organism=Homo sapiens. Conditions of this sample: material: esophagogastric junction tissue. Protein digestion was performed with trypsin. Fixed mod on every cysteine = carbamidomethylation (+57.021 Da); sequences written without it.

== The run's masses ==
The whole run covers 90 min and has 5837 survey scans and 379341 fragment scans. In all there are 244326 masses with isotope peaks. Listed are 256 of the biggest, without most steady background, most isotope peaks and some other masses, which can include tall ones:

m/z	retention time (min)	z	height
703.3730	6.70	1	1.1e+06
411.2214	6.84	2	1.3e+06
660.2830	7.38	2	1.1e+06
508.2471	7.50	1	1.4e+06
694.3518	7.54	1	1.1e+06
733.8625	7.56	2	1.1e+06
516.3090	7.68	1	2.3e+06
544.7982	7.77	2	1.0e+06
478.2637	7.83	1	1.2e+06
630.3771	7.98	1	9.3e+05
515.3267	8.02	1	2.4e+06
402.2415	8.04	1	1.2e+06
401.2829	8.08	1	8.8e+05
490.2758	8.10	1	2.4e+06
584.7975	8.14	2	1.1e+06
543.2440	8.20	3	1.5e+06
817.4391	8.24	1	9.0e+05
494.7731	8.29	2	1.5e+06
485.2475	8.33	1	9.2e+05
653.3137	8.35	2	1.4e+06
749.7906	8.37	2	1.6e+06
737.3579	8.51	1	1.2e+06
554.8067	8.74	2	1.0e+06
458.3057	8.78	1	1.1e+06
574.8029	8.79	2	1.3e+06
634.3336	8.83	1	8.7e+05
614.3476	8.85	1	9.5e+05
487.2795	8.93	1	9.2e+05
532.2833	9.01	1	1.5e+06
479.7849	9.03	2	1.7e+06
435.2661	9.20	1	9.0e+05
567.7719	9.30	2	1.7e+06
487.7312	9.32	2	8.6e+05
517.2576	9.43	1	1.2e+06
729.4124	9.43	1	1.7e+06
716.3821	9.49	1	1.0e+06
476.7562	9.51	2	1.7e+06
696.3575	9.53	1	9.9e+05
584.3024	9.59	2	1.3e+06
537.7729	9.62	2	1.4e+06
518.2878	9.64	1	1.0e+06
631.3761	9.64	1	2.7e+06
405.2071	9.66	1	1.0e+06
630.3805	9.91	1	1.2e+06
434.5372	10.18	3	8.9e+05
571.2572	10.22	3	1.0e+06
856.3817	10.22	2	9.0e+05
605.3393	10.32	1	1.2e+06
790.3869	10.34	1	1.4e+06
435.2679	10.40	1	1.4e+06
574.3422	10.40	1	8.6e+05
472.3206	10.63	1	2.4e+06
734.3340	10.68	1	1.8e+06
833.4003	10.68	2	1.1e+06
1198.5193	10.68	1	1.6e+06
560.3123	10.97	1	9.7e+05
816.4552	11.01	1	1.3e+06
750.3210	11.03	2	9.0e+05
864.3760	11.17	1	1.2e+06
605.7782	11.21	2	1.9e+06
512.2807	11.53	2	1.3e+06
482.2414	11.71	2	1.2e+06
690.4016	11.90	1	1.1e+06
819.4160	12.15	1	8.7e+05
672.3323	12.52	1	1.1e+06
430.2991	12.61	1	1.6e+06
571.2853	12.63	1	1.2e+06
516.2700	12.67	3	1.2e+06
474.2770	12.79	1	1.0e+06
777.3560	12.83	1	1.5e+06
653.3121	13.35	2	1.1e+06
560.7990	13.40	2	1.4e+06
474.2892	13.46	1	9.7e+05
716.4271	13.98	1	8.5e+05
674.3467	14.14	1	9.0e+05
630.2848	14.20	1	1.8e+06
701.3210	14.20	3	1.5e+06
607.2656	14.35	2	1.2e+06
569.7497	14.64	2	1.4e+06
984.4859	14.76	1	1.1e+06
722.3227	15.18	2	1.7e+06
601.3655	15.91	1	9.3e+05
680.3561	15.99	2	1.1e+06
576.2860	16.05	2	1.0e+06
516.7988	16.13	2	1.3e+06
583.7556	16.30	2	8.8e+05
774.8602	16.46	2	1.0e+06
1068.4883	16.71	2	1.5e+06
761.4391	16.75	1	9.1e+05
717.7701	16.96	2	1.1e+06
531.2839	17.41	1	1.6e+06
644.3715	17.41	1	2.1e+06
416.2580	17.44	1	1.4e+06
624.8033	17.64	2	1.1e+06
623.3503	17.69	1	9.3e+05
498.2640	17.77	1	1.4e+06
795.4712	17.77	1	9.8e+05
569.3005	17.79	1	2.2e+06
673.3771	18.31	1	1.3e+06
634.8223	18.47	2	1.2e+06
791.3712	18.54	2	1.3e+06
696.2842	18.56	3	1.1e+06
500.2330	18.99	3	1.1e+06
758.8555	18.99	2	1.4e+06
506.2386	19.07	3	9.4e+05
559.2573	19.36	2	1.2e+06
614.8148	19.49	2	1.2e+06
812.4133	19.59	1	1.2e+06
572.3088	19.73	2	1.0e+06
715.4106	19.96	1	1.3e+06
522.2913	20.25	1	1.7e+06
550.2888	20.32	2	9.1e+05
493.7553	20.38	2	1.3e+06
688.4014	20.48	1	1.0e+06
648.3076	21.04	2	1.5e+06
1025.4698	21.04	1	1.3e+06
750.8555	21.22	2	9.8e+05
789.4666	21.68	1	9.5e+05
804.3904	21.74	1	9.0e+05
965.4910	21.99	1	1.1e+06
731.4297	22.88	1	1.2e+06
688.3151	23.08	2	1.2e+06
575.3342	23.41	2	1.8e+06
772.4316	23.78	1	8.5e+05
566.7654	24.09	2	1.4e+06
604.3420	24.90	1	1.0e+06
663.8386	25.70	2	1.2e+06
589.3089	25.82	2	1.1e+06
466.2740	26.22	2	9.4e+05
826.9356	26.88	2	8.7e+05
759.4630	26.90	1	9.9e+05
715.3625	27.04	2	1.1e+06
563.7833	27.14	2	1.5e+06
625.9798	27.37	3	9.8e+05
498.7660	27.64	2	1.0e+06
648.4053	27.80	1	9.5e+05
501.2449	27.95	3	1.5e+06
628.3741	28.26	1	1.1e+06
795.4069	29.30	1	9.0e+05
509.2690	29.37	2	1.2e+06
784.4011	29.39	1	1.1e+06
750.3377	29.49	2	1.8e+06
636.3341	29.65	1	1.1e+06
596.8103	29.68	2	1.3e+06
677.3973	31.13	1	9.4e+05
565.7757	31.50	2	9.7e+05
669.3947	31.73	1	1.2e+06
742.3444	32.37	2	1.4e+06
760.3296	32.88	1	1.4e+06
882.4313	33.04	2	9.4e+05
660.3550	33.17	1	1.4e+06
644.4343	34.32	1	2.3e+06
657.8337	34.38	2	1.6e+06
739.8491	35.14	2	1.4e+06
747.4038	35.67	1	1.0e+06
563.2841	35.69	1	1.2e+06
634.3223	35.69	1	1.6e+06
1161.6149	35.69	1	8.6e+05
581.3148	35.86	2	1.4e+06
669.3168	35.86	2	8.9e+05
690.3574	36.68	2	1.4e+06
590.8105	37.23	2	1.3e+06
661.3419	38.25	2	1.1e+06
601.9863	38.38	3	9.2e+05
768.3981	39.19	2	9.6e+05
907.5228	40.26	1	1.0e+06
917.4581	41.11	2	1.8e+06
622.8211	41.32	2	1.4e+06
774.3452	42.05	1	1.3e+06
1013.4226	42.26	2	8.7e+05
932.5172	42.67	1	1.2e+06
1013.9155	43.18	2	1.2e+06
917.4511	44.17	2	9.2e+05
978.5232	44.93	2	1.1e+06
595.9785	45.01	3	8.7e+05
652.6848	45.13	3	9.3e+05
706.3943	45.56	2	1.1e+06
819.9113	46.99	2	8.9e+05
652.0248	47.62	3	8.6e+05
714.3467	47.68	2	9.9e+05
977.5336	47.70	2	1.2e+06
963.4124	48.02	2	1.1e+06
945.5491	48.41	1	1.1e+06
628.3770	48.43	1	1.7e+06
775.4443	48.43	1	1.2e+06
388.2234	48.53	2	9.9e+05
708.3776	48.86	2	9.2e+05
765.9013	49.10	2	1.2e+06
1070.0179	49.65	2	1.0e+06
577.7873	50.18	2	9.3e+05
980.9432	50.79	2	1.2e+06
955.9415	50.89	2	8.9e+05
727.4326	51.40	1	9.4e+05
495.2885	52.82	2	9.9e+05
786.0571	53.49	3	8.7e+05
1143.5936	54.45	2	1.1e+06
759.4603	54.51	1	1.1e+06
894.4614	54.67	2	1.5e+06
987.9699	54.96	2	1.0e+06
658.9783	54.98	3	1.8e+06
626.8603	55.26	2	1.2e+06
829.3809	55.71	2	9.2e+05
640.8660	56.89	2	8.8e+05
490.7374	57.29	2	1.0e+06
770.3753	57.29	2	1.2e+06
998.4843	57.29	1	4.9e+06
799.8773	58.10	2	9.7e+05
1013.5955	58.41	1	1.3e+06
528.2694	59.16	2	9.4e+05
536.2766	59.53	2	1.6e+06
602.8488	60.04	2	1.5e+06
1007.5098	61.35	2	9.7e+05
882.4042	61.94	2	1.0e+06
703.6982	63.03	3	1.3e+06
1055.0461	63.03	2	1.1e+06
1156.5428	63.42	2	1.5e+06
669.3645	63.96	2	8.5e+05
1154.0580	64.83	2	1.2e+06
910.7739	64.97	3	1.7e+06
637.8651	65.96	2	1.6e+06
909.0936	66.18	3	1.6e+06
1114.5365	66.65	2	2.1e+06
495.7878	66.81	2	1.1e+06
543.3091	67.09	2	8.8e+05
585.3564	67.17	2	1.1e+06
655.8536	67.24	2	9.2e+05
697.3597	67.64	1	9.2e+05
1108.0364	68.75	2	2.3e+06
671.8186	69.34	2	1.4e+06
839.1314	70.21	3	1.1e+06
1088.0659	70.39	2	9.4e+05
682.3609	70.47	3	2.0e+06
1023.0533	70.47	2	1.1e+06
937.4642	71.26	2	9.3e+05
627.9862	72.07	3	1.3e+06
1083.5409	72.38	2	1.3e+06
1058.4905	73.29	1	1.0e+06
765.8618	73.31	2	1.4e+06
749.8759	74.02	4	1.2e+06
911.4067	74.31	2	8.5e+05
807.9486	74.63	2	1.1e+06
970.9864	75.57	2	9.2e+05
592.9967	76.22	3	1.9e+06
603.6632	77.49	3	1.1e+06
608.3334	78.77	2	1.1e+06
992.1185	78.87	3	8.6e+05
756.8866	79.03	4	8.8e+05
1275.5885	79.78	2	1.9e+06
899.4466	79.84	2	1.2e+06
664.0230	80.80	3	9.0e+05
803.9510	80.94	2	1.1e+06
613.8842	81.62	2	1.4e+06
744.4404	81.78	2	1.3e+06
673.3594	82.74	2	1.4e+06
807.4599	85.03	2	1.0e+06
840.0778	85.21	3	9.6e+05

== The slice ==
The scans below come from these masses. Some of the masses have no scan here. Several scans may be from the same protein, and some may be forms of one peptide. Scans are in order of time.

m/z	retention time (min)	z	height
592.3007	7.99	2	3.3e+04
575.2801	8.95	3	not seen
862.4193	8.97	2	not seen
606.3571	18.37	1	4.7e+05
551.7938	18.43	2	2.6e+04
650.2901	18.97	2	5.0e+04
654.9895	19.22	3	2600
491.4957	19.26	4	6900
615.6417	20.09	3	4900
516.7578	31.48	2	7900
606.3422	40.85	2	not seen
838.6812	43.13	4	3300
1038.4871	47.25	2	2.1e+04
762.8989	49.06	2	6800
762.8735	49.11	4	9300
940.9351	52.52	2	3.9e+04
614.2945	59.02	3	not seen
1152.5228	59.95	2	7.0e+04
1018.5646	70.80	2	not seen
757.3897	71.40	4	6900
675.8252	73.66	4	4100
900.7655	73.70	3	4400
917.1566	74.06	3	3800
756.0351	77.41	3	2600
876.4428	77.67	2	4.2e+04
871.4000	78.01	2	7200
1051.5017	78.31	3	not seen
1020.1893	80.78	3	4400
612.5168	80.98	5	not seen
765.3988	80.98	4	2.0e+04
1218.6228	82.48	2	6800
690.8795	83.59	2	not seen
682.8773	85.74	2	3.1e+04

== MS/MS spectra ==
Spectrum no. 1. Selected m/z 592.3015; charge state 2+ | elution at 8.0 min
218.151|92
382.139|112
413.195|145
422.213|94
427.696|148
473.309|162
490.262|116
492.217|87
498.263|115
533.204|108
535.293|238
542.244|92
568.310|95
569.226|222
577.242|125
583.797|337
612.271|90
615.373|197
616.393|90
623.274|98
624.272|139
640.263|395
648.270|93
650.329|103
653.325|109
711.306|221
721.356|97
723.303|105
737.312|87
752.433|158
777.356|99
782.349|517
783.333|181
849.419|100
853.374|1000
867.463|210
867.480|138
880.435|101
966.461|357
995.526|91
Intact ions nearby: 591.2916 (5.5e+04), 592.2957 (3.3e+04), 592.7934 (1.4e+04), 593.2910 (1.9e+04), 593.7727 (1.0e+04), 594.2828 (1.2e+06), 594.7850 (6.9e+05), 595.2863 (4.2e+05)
Annotated peaks: no assignments
Call: unassigned

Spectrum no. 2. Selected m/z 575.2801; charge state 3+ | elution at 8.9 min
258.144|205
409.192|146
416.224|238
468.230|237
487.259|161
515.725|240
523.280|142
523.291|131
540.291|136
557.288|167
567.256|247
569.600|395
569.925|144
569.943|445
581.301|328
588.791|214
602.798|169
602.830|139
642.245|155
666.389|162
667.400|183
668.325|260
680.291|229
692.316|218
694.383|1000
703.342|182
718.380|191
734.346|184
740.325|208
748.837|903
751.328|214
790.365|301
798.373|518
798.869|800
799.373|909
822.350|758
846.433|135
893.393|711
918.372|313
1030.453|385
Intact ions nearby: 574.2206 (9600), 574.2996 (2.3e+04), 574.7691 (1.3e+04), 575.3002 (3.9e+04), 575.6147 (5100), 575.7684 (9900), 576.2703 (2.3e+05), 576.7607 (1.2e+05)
Annotated peaks:
  680.291 y5
  751.328 y6 +A
  822.350 y7 +A
  893.393 y8 +A
  1030.453 y9 +H
  515.725 y9^2
  748.837 y13^2
  798.373 y14^2 +V
  581.301 b5
  694.383 b6 +I
  416.224 b7^2 +H
  487.259 b9^2 +AA
  602.798 b11^2 +AC
  668.325 b12^2 +M
  258.144 y2-NH3
  740.325 y13-NH3^2
  666.389 a6
  569.600 prec-NH3^3
  798.869 y14^2 iso1
  799.373 y14^2 iso2
Call: KVDTHIHAAACMNQK (very high)

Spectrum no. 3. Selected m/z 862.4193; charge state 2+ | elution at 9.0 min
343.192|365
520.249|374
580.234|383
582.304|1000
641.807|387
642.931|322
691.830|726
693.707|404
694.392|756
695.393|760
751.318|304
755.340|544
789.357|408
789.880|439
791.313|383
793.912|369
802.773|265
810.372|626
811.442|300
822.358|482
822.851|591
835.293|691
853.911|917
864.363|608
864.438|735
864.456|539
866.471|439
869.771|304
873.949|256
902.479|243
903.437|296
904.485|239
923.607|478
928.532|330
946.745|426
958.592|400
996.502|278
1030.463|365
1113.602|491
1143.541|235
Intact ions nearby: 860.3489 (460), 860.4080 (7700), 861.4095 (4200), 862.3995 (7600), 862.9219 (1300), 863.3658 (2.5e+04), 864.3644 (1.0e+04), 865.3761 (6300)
Same neutral mass as scan 2, at another charge and at about the same time. The peaks in common include that scan's b6, y6, y7 and y9.
Annotated peaks:
  520.249 y4
  751.318 y6 +AC
  822.358 y7 +A
  1030.463 y9 +HA
  1143.541 y10 +I
  343.192 b3 +KVD
  694.392 b6 +THI
  902.479 b8 +HA
  789.357 b14^2
  853.911 prec-NH3^2
Call: KVDTHIHAAACMNQK (very high)

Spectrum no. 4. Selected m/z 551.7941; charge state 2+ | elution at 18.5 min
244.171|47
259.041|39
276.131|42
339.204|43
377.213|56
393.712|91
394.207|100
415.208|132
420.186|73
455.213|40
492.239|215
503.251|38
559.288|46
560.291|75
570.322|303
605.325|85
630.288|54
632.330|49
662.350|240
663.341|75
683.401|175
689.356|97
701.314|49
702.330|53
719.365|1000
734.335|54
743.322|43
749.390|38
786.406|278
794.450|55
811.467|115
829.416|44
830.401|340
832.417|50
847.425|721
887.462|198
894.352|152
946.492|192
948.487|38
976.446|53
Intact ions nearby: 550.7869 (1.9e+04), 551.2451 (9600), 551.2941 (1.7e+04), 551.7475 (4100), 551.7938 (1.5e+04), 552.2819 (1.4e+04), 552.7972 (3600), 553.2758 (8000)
Annotated peaks:
  377.213 y3 +TTR
  492.239 y4 +D
  605.325 y5 +L
  662.350 y6 +G
  719.365 y7 +G
  847.425 y8 +Q
  946.492 y9 +V
  829.416 y8-H2O
  830.401 y8-NH3
  415.208 y8-H2O^2
Call: GVVQGGLDTTR (very high)

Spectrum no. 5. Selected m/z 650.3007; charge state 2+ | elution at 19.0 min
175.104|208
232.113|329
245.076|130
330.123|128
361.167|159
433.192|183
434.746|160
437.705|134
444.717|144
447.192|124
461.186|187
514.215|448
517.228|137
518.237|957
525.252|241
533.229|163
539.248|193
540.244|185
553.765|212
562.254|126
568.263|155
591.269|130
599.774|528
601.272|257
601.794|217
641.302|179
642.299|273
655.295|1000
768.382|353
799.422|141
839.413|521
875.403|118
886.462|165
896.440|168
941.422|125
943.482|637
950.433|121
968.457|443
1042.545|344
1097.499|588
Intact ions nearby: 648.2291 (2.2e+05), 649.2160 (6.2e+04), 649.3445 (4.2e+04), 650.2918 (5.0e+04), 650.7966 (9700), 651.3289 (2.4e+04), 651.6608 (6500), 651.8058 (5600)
Annotated peaks:
  447.192 y4
  518.237 y5 +A
  655.295 y6 +H
  768.382 y7 +L
  839.413 y8 +A
  968.457 y9 +E
  1097.499 y10 +E
  599.774 y11^2 +T
  461.186 b4
  539.248 b10^2
  950.433 y9-H2O
  540.244 y10-H2O^2
  514.215 b5-H2O
  433.192 a4
  641.302 prec-H2O^2
Call: TTEEALHASHGF (very high)

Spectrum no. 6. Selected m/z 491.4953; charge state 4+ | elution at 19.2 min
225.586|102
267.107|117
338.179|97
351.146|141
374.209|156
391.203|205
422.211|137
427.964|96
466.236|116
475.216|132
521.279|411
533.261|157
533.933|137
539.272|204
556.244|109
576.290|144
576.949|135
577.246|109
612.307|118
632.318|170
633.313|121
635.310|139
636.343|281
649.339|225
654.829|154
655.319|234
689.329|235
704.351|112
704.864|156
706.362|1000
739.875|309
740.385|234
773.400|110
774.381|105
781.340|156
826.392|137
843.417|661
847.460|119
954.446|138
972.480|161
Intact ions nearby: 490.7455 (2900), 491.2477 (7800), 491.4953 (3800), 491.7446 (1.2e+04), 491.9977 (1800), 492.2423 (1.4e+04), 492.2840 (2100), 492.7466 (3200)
Annotated peaks:
  374.209 y3 +QAR
  521.279 y4 +F
  649.339 y5 +Q
  706.362 y6 +G
  843.417 y7 +H
  422.211 y7^2
  654.829 y11^2
  704.351 y12^2 +V
  739.875 y13^2 +A
  539.272 y14^3 +H
  556.244 b5
  655.319 b6 +V
  632.318 y5-NH3
  689.329 y6-NH3
  826.392 y7-NH3
  954.446 y8-NH3
  267.107 internal EH
  338.179 internal SHL
  466.236 internal SHLQ
Call: AFEHAVSHLQHGQFQAR (very high)

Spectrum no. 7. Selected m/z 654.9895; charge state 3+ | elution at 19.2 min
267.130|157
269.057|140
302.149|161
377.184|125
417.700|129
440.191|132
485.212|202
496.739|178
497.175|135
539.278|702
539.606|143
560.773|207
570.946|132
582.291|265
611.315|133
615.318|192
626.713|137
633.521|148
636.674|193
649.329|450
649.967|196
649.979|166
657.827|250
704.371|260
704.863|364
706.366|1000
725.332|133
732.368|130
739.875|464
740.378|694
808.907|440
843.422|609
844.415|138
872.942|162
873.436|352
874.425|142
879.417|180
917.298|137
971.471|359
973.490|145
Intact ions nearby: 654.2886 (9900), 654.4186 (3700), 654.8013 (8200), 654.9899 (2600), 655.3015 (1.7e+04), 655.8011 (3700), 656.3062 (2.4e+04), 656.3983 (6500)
Same neutral mass as scan 6, at another charge and at about the same time. Recurring here: scan 6's y5, y6, y7, y13^2 and y14^3.
Annotated peaks:
  649.329 y5
  706.366 y6 +G
  843.422 y7 +H
  971.471 y8 +Q
  611.315 y10^2 +HL
  704.371 y12^2 +VS
  739.875 y13^2 +A
  539.278 y14^3 +H
  872.942 y15^2 +E
  582.291 y15^3
  485.212 b4
  879.417 b8
  560.773 b10^2 +LQ
  657.827 b12^2 +HG
  740.378 y13^2 iso1
Call: AFEHAVSHLQHGQFQAR (very high)

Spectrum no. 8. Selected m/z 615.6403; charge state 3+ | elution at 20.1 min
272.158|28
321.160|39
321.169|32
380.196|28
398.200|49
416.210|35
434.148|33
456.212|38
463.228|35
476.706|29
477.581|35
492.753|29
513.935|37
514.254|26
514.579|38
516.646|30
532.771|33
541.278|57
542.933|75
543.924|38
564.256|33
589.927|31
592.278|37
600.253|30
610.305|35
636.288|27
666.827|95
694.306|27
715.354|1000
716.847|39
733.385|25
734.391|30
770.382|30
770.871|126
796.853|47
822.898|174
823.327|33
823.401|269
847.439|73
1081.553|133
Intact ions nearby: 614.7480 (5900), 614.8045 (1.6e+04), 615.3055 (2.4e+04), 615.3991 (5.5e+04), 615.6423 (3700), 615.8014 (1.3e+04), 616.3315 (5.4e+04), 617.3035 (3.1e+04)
Annotated peaks:
  733.385 y6
  847.439 y7 +N
  492.753 y8^2 +H
  1081.553 y9 +P
  541.278 y9^2
  666.827 y12^2 +GGH
  715.354 y13^2 +P
  822.898 y15^2 +SQ
  416.210 b4
  532.771 y9-NH3^2
  770.382 y14-H2O^2
  770.871 y14-NH3^2
  398.200 b4-H2O
  272.158 internal AIS
  636.288 internal PHNWT
  823.401 y15^2 iso1
Call: SLSQPGGHPHNWTAISR (high)

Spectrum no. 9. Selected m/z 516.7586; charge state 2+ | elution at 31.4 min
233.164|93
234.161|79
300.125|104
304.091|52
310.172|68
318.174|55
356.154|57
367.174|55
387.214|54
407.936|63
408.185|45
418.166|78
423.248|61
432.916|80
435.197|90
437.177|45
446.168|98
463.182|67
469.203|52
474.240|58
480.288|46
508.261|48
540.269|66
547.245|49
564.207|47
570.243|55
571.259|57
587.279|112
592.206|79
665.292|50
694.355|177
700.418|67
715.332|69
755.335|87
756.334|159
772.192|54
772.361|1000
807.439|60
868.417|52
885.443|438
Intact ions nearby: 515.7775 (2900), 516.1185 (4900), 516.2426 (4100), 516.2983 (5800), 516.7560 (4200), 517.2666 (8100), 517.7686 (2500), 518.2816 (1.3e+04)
Annotated peaks:
  310.172 y2 +YK
  587.279 y4 +NY
  715.332 y5 +Q
  772.361 y6 +G
  885.443 y7 +L
  318.174 b3 +FLG
  570.243 y4-NH3
  755.335 y6-NH3
  868.417 y7-NH3
  233.164 a2
Call: FLGQNYYK (very high)

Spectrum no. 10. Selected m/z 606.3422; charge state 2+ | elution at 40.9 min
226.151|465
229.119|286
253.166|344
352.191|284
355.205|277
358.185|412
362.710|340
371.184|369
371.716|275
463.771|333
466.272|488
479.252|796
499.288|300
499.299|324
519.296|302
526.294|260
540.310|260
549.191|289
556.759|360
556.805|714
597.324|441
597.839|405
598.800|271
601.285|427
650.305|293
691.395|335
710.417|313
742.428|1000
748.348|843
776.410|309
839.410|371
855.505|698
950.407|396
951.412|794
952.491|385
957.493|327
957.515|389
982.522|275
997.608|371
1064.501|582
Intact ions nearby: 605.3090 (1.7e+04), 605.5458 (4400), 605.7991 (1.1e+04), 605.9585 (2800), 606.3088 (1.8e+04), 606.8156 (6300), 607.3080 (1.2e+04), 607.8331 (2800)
Annotated peaks:
  742.428 y6
  371.716 y6^2
  855.505 y7 +L
  463.771 y8^2 +A
  499.299 y9^2 +A
  556.805 y10^2 +D
  839.410 b8
  952.491 b9 +L
  362.710 y6-H2O^2
  597.839 prec-NH3^2
Call: VDAALHTMLLK (very high)

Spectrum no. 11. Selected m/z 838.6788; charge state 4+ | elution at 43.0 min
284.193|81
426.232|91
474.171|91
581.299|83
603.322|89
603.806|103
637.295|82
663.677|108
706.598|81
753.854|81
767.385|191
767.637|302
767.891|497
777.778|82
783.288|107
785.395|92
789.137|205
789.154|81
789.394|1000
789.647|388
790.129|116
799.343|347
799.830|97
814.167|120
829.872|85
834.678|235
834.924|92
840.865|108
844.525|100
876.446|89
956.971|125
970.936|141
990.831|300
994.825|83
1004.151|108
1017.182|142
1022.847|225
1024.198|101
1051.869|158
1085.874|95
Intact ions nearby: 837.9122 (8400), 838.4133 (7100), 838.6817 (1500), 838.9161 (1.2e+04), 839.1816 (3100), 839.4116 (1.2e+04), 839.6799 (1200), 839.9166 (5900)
Annotated peaks: no assignments
Call: unknown

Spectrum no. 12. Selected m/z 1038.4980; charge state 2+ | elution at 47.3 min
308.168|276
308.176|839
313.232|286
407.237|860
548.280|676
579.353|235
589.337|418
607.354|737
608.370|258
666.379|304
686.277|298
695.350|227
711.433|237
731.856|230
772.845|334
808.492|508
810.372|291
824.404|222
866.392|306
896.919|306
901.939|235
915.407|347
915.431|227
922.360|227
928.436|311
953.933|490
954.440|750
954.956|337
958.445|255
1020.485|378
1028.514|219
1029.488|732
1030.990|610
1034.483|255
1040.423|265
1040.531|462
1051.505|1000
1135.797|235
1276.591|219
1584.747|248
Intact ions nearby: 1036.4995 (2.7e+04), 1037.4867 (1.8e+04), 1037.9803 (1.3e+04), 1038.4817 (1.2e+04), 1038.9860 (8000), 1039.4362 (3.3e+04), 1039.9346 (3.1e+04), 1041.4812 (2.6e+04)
Annotated peaks:
  548.280 y4
  695.350 y5 +F
  954.440 y7 +MQ
  1051.505 y8 +P
  308.168 b3 +GLH
  407.237 b4 +V
  607.354 b6 +SL
  1034.483 y8-NH3
  589.337 b6-H2O
  1029.488 prec-H2O^2
Call: GLHVSLSTDDPMQFHYTK (high)

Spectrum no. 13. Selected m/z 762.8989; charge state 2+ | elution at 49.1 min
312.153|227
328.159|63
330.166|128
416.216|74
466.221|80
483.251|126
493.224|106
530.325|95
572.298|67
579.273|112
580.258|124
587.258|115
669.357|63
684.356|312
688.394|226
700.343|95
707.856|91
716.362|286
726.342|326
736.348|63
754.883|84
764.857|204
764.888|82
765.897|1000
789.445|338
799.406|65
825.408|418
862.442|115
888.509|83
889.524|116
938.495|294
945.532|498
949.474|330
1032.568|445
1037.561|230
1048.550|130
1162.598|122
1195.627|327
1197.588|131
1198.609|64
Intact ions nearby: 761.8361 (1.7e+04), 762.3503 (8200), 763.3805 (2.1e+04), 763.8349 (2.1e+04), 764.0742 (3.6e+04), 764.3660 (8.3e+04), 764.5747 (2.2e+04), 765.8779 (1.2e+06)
Annotated peaks:
  530.325 y5
  688.394 y7 +SA
  789.445 y8 +T
  888.509 y9 +V
  945.532 y10 +G
  1032.568 y11 +S
  1195.627 y12 +Y
  330.166 b3 +DTI
  493.224 b4 +Y
  580.258 b5 +S
  736.348 b7 +GV
  312.153 b3-H2O
Call: DTIYSGVTSAVNVAK (very high)

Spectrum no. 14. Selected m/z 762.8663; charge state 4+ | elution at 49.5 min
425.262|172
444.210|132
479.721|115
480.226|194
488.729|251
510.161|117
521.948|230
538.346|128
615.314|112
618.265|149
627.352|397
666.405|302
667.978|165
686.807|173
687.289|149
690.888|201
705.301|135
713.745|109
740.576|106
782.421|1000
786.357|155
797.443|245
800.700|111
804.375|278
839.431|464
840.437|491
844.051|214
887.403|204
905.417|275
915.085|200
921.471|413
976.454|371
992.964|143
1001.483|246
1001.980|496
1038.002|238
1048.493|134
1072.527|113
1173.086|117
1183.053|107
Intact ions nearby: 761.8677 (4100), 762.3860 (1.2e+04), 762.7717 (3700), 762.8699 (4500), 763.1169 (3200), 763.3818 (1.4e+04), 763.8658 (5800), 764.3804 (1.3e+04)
Annotated peaks:
  425.262 y3 +IHR
  538.346 y4 +L
  666.405 y5 +Q
  797.443 y6 +M
  782.421 y13^2
  521.948 y13^3
  921.471 y15^2 +YD
  1001.483 y16^2 +C
  1072.527 y18^2 +AA
  618.265 b5
  705.301 b6 +S
  804.375 b7 +V
  905.417 b8 +T
  976.454 b9 +A
  992.964 y16-NH3^2
  687.289 b6-H2O
  786.357 b7-H2O
  887.403 b8-H2O
  510.161 internal ACYD
  1001.980 y16^2 iso1
Call: VPCNFSVTAACYDPSKPQTQMQLIHR (moderate); alternatively PVCNFSVTAACYDPSKPQTQMQLIHR (very low)

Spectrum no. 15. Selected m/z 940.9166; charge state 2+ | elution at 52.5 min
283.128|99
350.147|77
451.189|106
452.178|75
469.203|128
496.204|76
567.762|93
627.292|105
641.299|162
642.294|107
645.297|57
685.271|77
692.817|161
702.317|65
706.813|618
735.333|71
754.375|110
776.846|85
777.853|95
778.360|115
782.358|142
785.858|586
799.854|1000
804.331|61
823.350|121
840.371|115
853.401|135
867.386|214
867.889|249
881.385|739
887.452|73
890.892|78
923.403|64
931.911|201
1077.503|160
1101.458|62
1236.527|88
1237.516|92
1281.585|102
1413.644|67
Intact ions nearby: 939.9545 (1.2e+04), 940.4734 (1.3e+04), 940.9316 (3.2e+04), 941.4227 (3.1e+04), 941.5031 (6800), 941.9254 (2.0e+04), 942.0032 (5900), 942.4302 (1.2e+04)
Annotated peaks:
  283.128 y2 +YT
  469.203 y3 +W
  804.331 y6 +GFM
  1236.527 y10
  645.297 b6
  782.358 b7 +H
  853.401 b8 +A
  1077.503 b10 +SH
  567.762 b11^2 +G
  1281.585 b12 +F
  641.299 b12^2
  706.813 b13^2 +M
  799.854 b14^2 +W
  881.385 b15^2 +Y
  451.189 y3-H2O
  923.403 y7-H2O
  627.292 b6-H2O
  754.375 a7
  931.911 prec-H2O^2
  350.147 internal WY
Call: TTEEALHASHGFMWYT (very high)

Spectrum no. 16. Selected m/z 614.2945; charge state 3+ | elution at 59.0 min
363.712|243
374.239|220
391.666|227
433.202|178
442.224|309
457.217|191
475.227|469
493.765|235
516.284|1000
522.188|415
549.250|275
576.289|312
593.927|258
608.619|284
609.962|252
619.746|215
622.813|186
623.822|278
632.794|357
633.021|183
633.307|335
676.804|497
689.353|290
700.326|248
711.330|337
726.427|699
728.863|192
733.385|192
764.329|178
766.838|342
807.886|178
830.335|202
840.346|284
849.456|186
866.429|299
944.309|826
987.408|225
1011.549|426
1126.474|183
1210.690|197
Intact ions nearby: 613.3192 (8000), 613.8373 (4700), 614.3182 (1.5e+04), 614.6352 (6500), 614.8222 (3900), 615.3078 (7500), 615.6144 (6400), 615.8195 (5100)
Annotated peaks:
  516.284 y4
  726.427 y6 +PL
  363.712 y6^2
  391.666 b7^2
  764.329 b7-H2O
  608.619 prec-NH3^3
Call: GDHPIMMGFEPLVNQR (low)

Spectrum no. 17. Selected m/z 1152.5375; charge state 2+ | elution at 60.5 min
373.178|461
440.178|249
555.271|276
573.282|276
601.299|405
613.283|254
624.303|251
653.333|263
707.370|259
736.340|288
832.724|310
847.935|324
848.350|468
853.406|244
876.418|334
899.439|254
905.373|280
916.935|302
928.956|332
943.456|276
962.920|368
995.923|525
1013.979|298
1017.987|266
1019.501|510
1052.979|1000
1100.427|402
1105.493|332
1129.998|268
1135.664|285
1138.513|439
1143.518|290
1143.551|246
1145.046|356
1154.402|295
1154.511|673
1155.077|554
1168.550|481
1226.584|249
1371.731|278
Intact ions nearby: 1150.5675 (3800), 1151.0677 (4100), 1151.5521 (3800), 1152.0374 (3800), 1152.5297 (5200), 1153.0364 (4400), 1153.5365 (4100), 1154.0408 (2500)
Annotated peaks:
  995.923 y18^2
  573.282 b6
  736.340 b7 +Y
  555.271 b6-H2O
  1143.518 prec-H2O^2
Call: VTISGDYCAGITLEDYEQAAK (low)

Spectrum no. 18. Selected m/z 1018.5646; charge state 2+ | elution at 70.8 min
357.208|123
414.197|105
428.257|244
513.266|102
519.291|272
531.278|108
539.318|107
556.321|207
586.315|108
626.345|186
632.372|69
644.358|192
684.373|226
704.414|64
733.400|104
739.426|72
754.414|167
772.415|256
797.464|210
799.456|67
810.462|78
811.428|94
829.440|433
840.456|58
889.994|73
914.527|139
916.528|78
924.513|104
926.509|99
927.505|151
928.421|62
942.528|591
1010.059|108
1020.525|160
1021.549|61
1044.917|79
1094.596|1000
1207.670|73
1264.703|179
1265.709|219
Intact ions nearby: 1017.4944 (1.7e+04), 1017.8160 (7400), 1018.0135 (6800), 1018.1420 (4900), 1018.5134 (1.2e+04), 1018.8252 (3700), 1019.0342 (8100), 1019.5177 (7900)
Annotated peaks:
  428.257 y4
  556.321 y5 +Q
  684.373 y6 +Q
  797.464 y7 +L
  926.509 y8 +E
  1094.596 y10 +PA
  1207.670 y11 +L
  1264.703 y12 +G
  840.456 y16^2
  889.994 y17^2 +V
  357.208 b4
  531.278 b6 +SS
  644.358 b7 +L
  772.415 b8 +Q
  829.440 b9 +G
  942.528 b10 +L
  513.266 b6-H2O
  626.345 b7-H2O
  754.414 b8-H2O
  811.428 b9-H2O
  924.513 b10-H2O
  1021.549 b11-H2O
  914.527 a10
  1010.059 prec-NH3^2
  1265.709 y12 iso1
Call: SGLVSSLQGLPAELQQPVGR (very high)

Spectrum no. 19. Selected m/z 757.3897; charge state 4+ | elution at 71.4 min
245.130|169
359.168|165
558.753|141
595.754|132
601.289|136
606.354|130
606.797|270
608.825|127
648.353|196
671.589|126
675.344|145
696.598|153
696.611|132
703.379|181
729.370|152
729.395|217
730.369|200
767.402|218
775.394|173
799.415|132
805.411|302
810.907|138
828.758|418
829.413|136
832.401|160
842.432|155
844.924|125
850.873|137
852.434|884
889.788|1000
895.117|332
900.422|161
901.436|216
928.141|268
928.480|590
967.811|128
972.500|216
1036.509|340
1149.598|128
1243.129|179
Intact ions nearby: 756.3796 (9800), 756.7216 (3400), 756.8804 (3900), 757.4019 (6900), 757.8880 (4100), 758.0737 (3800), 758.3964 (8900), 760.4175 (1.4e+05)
Annotated peaks:
  606.797 y11^2
  775.394 y14^2 +SLH
  832.401 y15^2 +N
  1036.509 y19^2
  1149.598 y21^2 +LL
  828.758 y23^3 +AD
  852.434 y24^3 +A
  895.117 y25^3 +Q
  671.589 y25^4
  928.141 y26^3 +V
  245.130 b2 +LM
  729.370 b7
  842.432 b8 +L
  928.480 y26^3 iso1
Call: LMVQAADLLSAIHNSLHHGIQAQNDTTK (high)

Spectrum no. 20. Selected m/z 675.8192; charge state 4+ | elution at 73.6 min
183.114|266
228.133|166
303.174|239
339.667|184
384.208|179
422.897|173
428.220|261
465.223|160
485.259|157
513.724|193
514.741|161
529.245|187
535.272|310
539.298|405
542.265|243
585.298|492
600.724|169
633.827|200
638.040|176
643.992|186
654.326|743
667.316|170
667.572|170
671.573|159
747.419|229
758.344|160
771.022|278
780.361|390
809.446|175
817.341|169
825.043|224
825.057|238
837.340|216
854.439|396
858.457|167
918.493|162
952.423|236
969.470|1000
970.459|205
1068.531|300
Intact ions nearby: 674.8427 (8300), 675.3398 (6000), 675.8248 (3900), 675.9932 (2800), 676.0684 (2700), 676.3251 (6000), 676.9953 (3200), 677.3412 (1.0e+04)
Annotated peaks:
  303.174 y3 +AGR
  539.298 y5 +VH
  654.326 y6 +D
  384.208 y7^2 +L
  854.439 y8 +S
  969.470 y9 +D
  1068.531 y10 +V
  585.298 y11^2 +T
  428.220 y12^3 +L
  952.423 y17^2
  825.057 y22^3
  228.133 b2 +QV
  529.245 b5-H2O
  780.361 b7-NH3
  513.724 b9-NH3^2
  671.573 prec-NH3^4
Call: QVFDGLHMDPYDLTVDSLDVHAGR (high)

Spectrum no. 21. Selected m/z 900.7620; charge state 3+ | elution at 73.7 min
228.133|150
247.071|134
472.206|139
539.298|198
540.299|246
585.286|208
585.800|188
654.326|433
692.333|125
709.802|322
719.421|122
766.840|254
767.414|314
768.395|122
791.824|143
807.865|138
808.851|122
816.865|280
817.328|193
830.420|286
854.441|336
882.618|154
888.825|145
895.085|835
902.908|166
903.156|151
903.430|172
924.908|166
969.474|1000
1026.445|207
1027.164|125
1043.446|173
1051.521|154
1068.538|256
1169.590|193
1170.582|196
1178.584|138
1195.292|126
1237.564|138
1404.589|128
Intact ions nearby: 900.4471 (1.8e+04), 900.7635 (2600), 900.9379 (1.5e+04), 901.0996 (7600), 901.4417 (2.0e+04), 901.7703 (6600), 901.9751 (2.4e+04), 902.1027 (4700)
The same neutral mass as scan 20, at another charge and at about the same time. Shared peaks include that scan's b2, y5, y6, y8, y9, y10 and y11^2.
Annotated peaks:
  539.298 y5
  654.326 y6 +D
  767.414 y7 +L
  854.441 y8 +S
  969.474 y9 +D
  1068.538 y10 +V
  1169.590 y11 +T
  585.286 y11^2
  228.133 b2 +QV
  1043.446 b9
  709.802 b12^2 +PYD
  816.865 b14^2 +LT
  1051.521 y10-NH3
  1026.445 b9-NH3
  807.865 b14-H2O^2
  895.085 prec-NH3^3
  247.071 internal MD
Call: QVFDGLHMDPYDLTVDSLDVHAGR (high)

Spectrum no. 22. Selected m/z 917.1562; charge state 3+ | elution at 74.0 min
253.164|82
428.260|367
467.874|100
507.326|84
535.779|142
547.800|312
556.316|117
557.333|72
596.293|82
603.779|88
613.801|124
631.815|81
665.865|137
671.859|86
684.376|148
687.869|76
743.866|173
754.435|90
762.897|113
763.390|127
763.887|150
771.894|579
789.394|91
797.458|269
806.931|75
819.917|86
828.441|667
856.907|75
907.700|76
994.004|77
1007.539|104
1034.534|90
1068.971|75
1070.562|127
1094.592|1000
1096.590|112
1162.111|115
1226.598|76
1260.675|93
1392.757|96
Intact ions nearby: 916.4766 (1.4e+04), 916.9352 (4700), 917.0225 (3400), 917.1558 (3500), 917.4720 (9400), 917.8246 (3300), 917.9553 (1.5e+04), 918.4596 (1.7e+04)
Against scan 18, the neutral mass is about 713.33 Da heavier. Shared peaks include that scan's y4, y5, y6, y7 and y10. Moved by the same mass: that scan's b4 to 1070.562 (b10 here).
Annotated peaks:
  428.260 y4
  556.316 y5 +Q
  684.376 y6 +Q
  797.458 y7 +L
  1094.592 y10 +PAE
  547.800 y10^2
  1392.757 y13 +QGL
  1070.562 b10
  535.779 b10^2
  771.894 b15^2
  828.441 b16^2 +L
  687.869 y13-H2O^2
  1226.598 b12-H2O
  613.801 b12-H2O^2
  762.897 b15-H2O^2
  763.390 b15-NH3^2
  819.917 b16-NH3^2
  763.887 b15-NH3^2 iso1
Call: QLHTAYSGLVSSLQGLPAELQQPVGR (high)

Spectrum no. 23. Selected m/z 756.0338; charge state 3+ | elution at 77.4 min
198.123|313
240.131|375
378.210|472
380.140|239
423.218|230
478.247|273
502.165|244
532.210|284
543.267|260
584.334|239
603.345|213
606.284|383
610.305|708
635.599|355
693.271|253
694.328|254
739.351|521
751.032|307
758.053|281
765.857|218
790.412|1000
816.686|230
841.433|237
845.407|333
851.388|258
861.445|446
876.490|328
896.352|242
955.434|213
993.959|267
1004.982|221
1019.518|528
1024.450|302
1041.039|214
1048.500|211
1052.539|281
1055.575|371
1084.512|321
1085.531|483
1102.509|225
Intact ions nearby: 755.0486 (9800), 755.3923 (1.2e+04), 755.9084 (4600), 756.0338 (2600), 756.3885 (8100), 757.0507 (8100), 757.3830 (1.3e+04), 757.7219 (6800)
Annotated peaks:
  606.284 y5
  790.412 y7 +AL
  861.445 y8 +A
  1019.518 y10 +SA
  1004.982 y19^2
  1084.512 b10
  240.131 b2-H2O
  694.328 b13-H2O^2
  765.857 b15-NH3^2
Call: EKPGPLDFEAYSAAALQEAMK (high)

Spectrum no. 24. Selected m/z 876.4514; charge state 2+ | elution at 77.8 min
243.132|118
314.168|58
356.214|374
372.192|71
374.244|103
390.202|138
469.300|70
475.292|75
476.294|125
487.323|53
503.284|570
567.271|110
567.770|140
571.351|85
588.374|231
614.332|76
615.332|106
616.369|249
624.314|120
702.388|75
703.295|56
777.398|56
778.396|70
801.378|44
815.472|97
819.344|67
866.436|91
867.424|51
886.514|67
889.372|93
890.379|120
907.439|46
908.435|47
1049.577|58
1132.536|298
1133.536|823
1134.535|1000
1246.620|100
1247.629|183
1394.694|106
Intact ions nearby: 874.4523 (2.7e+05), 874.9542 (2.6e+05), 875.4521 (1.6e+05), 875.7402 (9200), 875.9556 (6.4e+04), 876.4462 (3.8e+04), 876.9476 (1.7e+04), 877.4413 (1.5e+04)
Annotated peaks:
  702.388 y6
  815.472 y7 +I
  886.514 y8 +A
  1049.577 y9 +Y
  314.168 b3 +EAL
  703.295 b6 +MEE
  614.332 y5-NH3
  867.424 prec-H2O^2
Call: EALMEEYAIAAQVWK (high)

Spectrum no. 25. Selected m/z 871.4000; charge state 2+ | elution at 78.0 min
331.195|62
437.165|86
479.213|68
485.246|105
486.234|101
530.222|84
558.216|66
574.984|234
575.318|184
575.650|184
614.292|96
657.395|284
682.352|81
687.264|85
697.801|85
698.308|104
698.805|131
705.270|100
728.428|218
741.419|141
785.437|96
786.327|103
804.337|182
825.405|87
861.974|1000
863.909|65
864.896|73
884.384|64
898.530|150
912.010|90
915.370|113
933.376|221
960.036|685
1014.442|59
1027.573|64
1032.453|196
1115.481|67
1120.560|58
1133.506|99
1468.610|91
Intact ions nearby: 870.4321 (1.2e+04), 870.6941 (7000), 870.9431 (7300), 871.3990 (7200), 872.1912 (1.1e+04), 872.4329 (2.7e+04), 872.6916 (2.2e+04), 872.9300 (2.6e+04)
Annotated peaks:
  884.384 y7
  697.801 y11^2
  485.246 b4
  614.292 b5 +E
  698.308 y11^2 iso1
  698.805 y11^2 iso2
Call: FSLHEMLNEMSEFK (high)
Likely co-fragmented peptide: EEGPYEVEVTYDGVPVPGSPFPLEAVAPTKPSK/4 at m/z 872.19, with y3 331.195, y6 657.395, b6 705.270, y7 728.428, b7 804.337, y9 898.530, y10 1027.573, b9 1032.453, b10 1133.506, b13 1468.610

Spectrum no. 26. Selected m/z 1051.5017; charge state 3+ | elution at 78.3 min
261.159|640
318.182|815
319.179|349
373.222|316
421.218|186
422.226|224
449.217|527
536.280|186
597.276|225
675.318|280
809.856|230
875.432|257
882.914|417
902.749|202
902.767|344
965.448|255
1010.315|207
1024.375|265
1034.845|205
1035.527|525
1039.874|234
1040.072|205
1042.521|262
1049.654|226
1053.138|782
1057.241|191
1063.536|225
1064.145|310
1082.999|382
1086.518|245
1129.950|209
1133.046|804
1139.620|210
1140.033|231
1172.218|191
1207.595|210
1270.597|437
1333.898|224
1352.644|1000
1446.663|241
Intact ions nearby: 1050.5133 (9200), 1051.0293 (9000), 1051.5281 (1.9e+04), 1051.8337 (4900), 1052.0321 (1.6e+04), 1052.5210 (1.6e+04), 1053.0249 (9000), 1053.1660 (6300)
Annotated peaks:
  597.276 y11^2
  1082.999 y19^2
  1352.644 y24^2
  261.159 b2 +FI
  318.182 b3 +G
  449.217 b4 +M
  675.318 b6 +PE
  875.432 b8 +SL
  1446.663 b26^2
Call: FIGMPESLLYCSLHDPVSPCPAGYVTNK (high)

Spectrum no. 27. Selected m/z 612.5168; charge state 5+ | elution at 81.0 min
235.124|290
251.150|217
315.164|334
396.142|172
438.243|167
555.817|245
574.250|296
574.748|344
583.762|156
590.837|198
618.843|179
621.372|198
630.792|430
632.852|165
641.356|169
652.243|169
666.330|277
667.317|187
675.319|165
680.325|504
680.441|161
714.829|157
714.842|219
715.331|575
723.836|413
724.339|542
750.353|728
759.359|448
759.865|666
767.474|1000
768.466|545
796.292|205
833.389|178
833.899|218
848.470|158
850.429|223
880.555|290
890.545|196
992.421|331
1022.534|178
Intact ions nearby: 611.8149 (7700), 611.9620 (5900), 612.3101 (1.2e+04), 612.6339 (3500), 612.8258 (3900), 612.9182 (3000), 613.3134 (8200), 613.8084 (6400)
Annotated peaks:
  680.441 y6
  767.474 y7 +S
  880.555 y8 +I
  590.837 y11^2 +ADN
  641.356 y12^2 +T
  652.243 b6
  796.292 b8 +GS
  574.250 b11^2 +ITH
  630.792 b12^2 +L
  680.325 b13^2 +V
  723.836 b14^2 +S
  759.359 b15^2 +A
  632.852 y12-NH3^2
  992.421 b10-H2O
  714.842 b14-H2O^2
  750.353 b15-H2O^2
  251.150 internal HL
  315.164 internal NIS
  574.748 b11^2 iso1
  724.339 b14^2 iso1
  759.865 b15^2 iso1
Call: PHCGEAGSITHLVSAFLTADNISHGLLLK (high)

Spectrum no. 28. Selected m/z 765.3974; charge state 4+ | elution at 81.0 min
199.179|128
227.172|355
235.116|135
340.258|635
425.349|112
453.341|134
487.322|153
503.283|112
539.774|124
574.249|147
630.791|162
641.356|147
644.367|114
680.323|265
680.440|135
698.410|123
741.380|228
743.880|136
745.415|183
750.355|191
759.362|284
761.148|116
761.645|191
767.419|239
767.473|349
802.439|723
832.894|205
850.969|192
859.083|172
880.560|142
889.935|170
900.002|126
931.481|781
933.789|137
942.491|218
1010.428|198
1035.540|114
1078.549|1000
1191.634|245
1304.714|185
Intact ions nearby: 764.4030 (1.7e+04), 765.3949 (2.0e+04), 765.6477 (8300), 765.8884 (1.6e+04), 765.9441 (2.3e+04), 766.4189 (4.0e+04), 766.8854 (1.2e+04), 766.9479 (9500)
Same neutral mass as scan 27, at another charge and at about the same time. Shared peaks include that scan's b11^2, b12^2, b13^2, b15^2, y6, y7, y8 and y12^2.
Annotated peaks:
  680.440 y6
  767.473 y7 +S
  880.560 y8 +I
  641.356 y12^2
  900.002 y17^2
  235.116 b2 +PH
  1010.428 b10
  574.249 b11^2 +H
  630.791 b12^2 +L
  680.323 b13^2 +V
  759.362 b15^2 +SA
  832.894 b16^2 +F
  933.789 b27^3
  750.355 b15-H2O^2
  761.148 prec-NH3^4
  340.258 internal LLL
Call: PHCGEAGSITHLVSAFLTADNISHGLLLK (high)

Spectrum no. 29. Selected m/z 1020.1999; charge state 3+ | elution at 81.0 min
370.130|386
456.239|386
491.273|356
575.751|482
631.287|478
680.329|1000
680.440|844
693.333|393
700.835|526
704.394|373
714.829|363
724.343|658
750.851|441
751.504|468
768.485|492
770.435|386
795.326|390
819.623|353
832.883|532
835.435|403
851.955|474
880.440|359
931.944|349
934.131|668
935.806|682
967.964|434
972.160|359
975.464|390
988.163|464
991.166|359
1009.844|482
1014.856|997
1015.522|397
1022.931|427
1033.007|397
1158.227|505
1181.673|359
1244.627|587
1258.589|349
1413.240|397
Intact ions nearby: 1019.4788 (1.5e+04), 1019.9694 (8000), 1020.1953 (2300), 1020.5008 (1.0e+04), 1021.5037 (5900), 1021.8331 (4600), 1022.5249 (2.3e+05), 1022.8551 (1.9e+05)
The same neutral mass as scan 28, at another charge and at about the same time. The peaks in common include that scan's b13^2, b16^2 and y6.
Annotated peaks:
  680.440 y6
  680.329 b13^2
  832.883 b16^2 +SAF
  975.464 b19^2 +LTA
  1033.007 b20^2 +D
  1258.589 b24^2
  714.829 b14-H2O^2
  880.440 b17-H2O^2
Call: PHCGEAGSITHLVSAFLTADNISHGLLLK (low)

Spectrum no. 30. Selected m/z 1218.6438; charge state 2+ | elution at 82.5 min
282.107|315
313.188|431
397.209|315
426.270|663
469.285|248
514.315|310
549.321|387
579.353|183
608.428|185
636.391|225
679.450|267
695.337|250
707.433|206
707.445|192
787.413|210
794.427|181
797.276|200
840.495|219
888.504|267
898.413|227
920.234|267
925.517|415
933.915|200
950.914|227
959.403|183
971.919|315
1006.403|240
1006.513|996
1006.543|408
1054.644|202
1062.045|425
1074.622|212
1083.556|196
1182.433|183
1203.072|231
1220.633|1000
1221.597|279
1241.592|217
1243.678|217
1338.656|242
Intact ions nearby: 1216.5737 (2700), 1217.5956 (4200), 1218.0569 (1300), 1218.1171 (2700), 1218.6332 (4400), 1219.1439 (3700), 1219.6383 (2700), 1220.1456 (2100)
Annotated peaks:
  397.209 y3 +YSK
  313.188 b3 +LAQ
  426.270 b4 +I
  707.445 b7 +PIA
  925.517 b9 +MS
  679.450 a7
Call: LAQIPIAMSPLSNNSLFLEYSK (low)

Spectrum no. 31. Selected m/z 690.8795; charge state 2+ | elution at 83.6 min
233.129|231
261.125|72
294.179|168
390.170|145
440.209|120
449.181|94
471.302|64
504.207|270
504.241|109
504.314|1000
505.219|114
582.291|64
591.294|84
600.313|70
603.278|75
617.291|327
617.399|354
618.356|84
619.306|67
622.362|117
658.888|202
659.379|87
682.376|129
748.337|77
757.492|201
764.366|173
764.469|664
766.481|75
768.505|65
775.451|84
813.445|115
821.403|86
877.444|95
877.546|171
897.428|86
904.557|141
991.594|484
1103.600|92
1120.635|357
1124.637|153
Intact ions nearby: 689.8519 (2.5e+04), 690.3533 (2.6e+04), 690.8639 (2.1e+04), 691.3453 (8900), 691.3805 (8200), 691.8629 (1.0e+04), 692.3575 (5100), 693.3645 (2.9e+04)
Annotated peaks:
  294.179 y2 +FK
  504.314 y4 +PL
  617.399 y5 +L
  764.469 y6 +F
  877.546 y7 +I
  991.594 y8 +N
  1120.635 y9 +E
  261.125 b2 +M(ox)L
  390.170 b3 +E
  504.207 b4 +N
  617.291 b5 +I
  764.366 b6 +F
  877.444 b7 +L
  1103.600 y9-NH3
  440.209 b4-CH4SO
  813.445 b7-CH4SO
  233.129 a2
  682.376 prec-NH3^2
  504.241 internal ENIF
Call: M(ox)LENIFLPLFK (very high)

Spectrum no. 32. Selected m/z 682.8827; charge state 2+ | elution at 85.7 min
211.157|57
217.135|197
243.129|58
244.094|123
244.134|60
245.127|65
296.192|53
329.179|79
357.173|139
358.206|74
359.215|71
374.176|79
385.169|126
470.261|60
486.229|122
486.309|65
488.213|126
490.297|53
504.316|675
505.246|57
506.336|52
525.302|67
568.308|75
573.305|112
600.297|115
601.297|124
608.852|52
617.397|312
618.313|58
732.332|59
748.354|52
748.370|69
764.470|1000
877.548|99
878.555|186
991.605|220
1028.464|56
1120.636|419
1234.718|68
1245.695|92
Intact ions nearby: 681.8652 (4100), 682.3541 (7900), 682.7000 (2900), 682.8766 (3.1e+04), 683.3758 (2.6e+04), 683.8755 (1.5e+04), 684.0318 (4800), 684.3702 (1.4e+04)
Relative to scan 31, this peptide measures about 15.99 Da lighter. The peaks in common include that scan's y4, y5, y6, y7, y8 and y9. Moved by the same mass: scan 31's b3 to 374.176, b4 to 488.213, b5 to 601.297, b6 to 748.370.
Annotated peaks:
  504.316 y4
  617.397 y5 +L
  764.470 y6 +F
  877.548 y7 +I
  991.605 y8 +N
  1120.636 y9 +E
  374.176 b3 +MLE
  488.213 b4 +N
  601.297 b5 +I
  748.370 b6 +F
  486.309 y4-H2O
  608.852 y10-NH3^2
  217.135 a2
  573.305 a5
  244.094 internal EN
  357.173 internal LEN
  470.261 internal LENI
Call: MLENIFLPLFK (very high)

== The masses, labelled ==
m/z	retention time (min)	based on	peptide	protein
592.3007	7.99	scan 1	unknown	-
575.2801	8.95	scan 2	KVDTHIHAAACMNQK	AMPD3 (or a close relative)
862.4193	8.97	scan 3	KVDTHIHAAACMNQK	AMPD3 (or a close relative)
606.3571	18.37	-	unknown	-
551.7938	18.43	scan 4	GVVQGGLDTTR	PLIN4
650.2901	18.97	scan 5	TTEEALHASHGF	NDUFA13
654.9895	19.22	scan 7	AFEHAVSHLQHGQFQAR	PLIN4
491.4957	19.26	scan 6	AFEHAVSHLQHGQFQAR	PLIN4
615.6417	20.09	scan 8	SLSQPGGHPHNWTAISR	NDC1
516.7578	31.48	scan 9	FLGQNYYK	AMPD3
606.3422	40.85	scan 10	VDAALHTMLLK	NAA35
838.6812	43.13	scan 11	unknown	-
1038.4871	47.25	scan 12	GLHVSLSTDDPMQFHYTK	AMPD3
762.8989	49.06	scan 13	DTIYSGVTSAVNVAK	PLIN4
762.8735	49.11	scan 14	VPCNFSVTAACYDPSKPQTQMQLIHR (uncertain)	DBR1, if the peptide is right
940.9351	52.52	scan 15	TTEEALHASHGFMWYT	NDUFA13
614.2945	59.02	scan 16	GDHPIMMGFEPLVNQR (uncertain)	NAA35, if the peptide is right
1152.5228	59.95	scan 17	VTISGDYCAGITLEDYEQAAK (uncertain)	AMPD3, if the peptide is right
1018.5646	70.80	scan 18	SGLVSSLQGLPAELQQPVGR	PLIN4
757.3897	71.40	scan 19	LMVQAADLLSAIHNSLHHGIQAQNDTTK	NAA35
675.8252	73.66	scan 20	QVFDGLHMDPYDLTVDSLDVHAGR	AMPD3
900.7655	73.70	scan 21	QVFDGLHMDPYDLTVDSLDVHAGR	AMPD3
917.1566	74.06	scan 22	QLHTAYSGLVSSLQGLPAELQQPVGR	PLIN4
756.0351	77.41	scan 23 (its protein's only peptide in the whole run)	EKPGPLDFEAYSAAALQEAMK	FCHO1 (rests on one peptide)
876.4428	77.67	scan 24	EALMEEYAIAAQVWK	AMPD3
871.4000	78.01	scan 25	FSLHEMLNEMSEFK	AMPD3
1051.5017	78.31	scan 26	FIGMPESLLYCSLHDPVSPCPAGYVTNK	QTRT2
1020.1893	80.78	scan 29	PHCGEAGSITHLVSAFLTADNISHGLLLK (uncertain)	AMPD3, if the peptide is right
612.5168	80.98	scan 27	PHCGEAGSITHLVSAFLTADNISHGLLLK	AMPD3
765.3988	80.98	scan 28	PHCGEAGSITHLVSAFLTADNISHGLLLK	AMPD3
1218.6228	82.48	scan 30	LAQIPIAMSPLSNNSLFLEYSK (uncertain)	AMPD3, if the peptide is right
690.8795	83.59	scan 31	M(ox)LENIFLPLFK	AMPD3
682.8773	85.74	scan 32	MLENIFLPLFK	AMPD3

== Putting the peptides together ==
- Scans 2, 3, 9, 12, 20, 21, 24, 25, 27, 28, 31 and 32: 8 peptides of AMP deaminase 3 (AMPD3, Q01432). These scans cover residues 285-298, 313-327, 357-380, 492-502, 585-613, 655-687 and 714-721 of its 767 residues. 1 of the peptides could also come from a close relative. Scans 17, 29 and 30 may belong here too.
- Scans 4, 6, 7, 13, 18 and 22: 5 peptides of Perilipin-4 (PLIN4, Q96Q06). These scans cover residues 119-129, 632-646, 1206-1222 and 1279-1304 of its 1371 residues.
- Scans 5 and 15: 2 peptides of NADH dehydrogenase [ubiquinone] 1 alpha subcomplex subunit 13 (NDUFA13, Q9P0J0). These scans cover residues 129-144 of its 144 residues.
- Scans 10 and 19: 2 peptides of N-alpha-acetyltransferase 35, NatC auxiliary subunit (NAA35, Q5VZE5). These scans cover residues 264-291 and 467-477 of its 725 residues. Scan 16 may belong here too.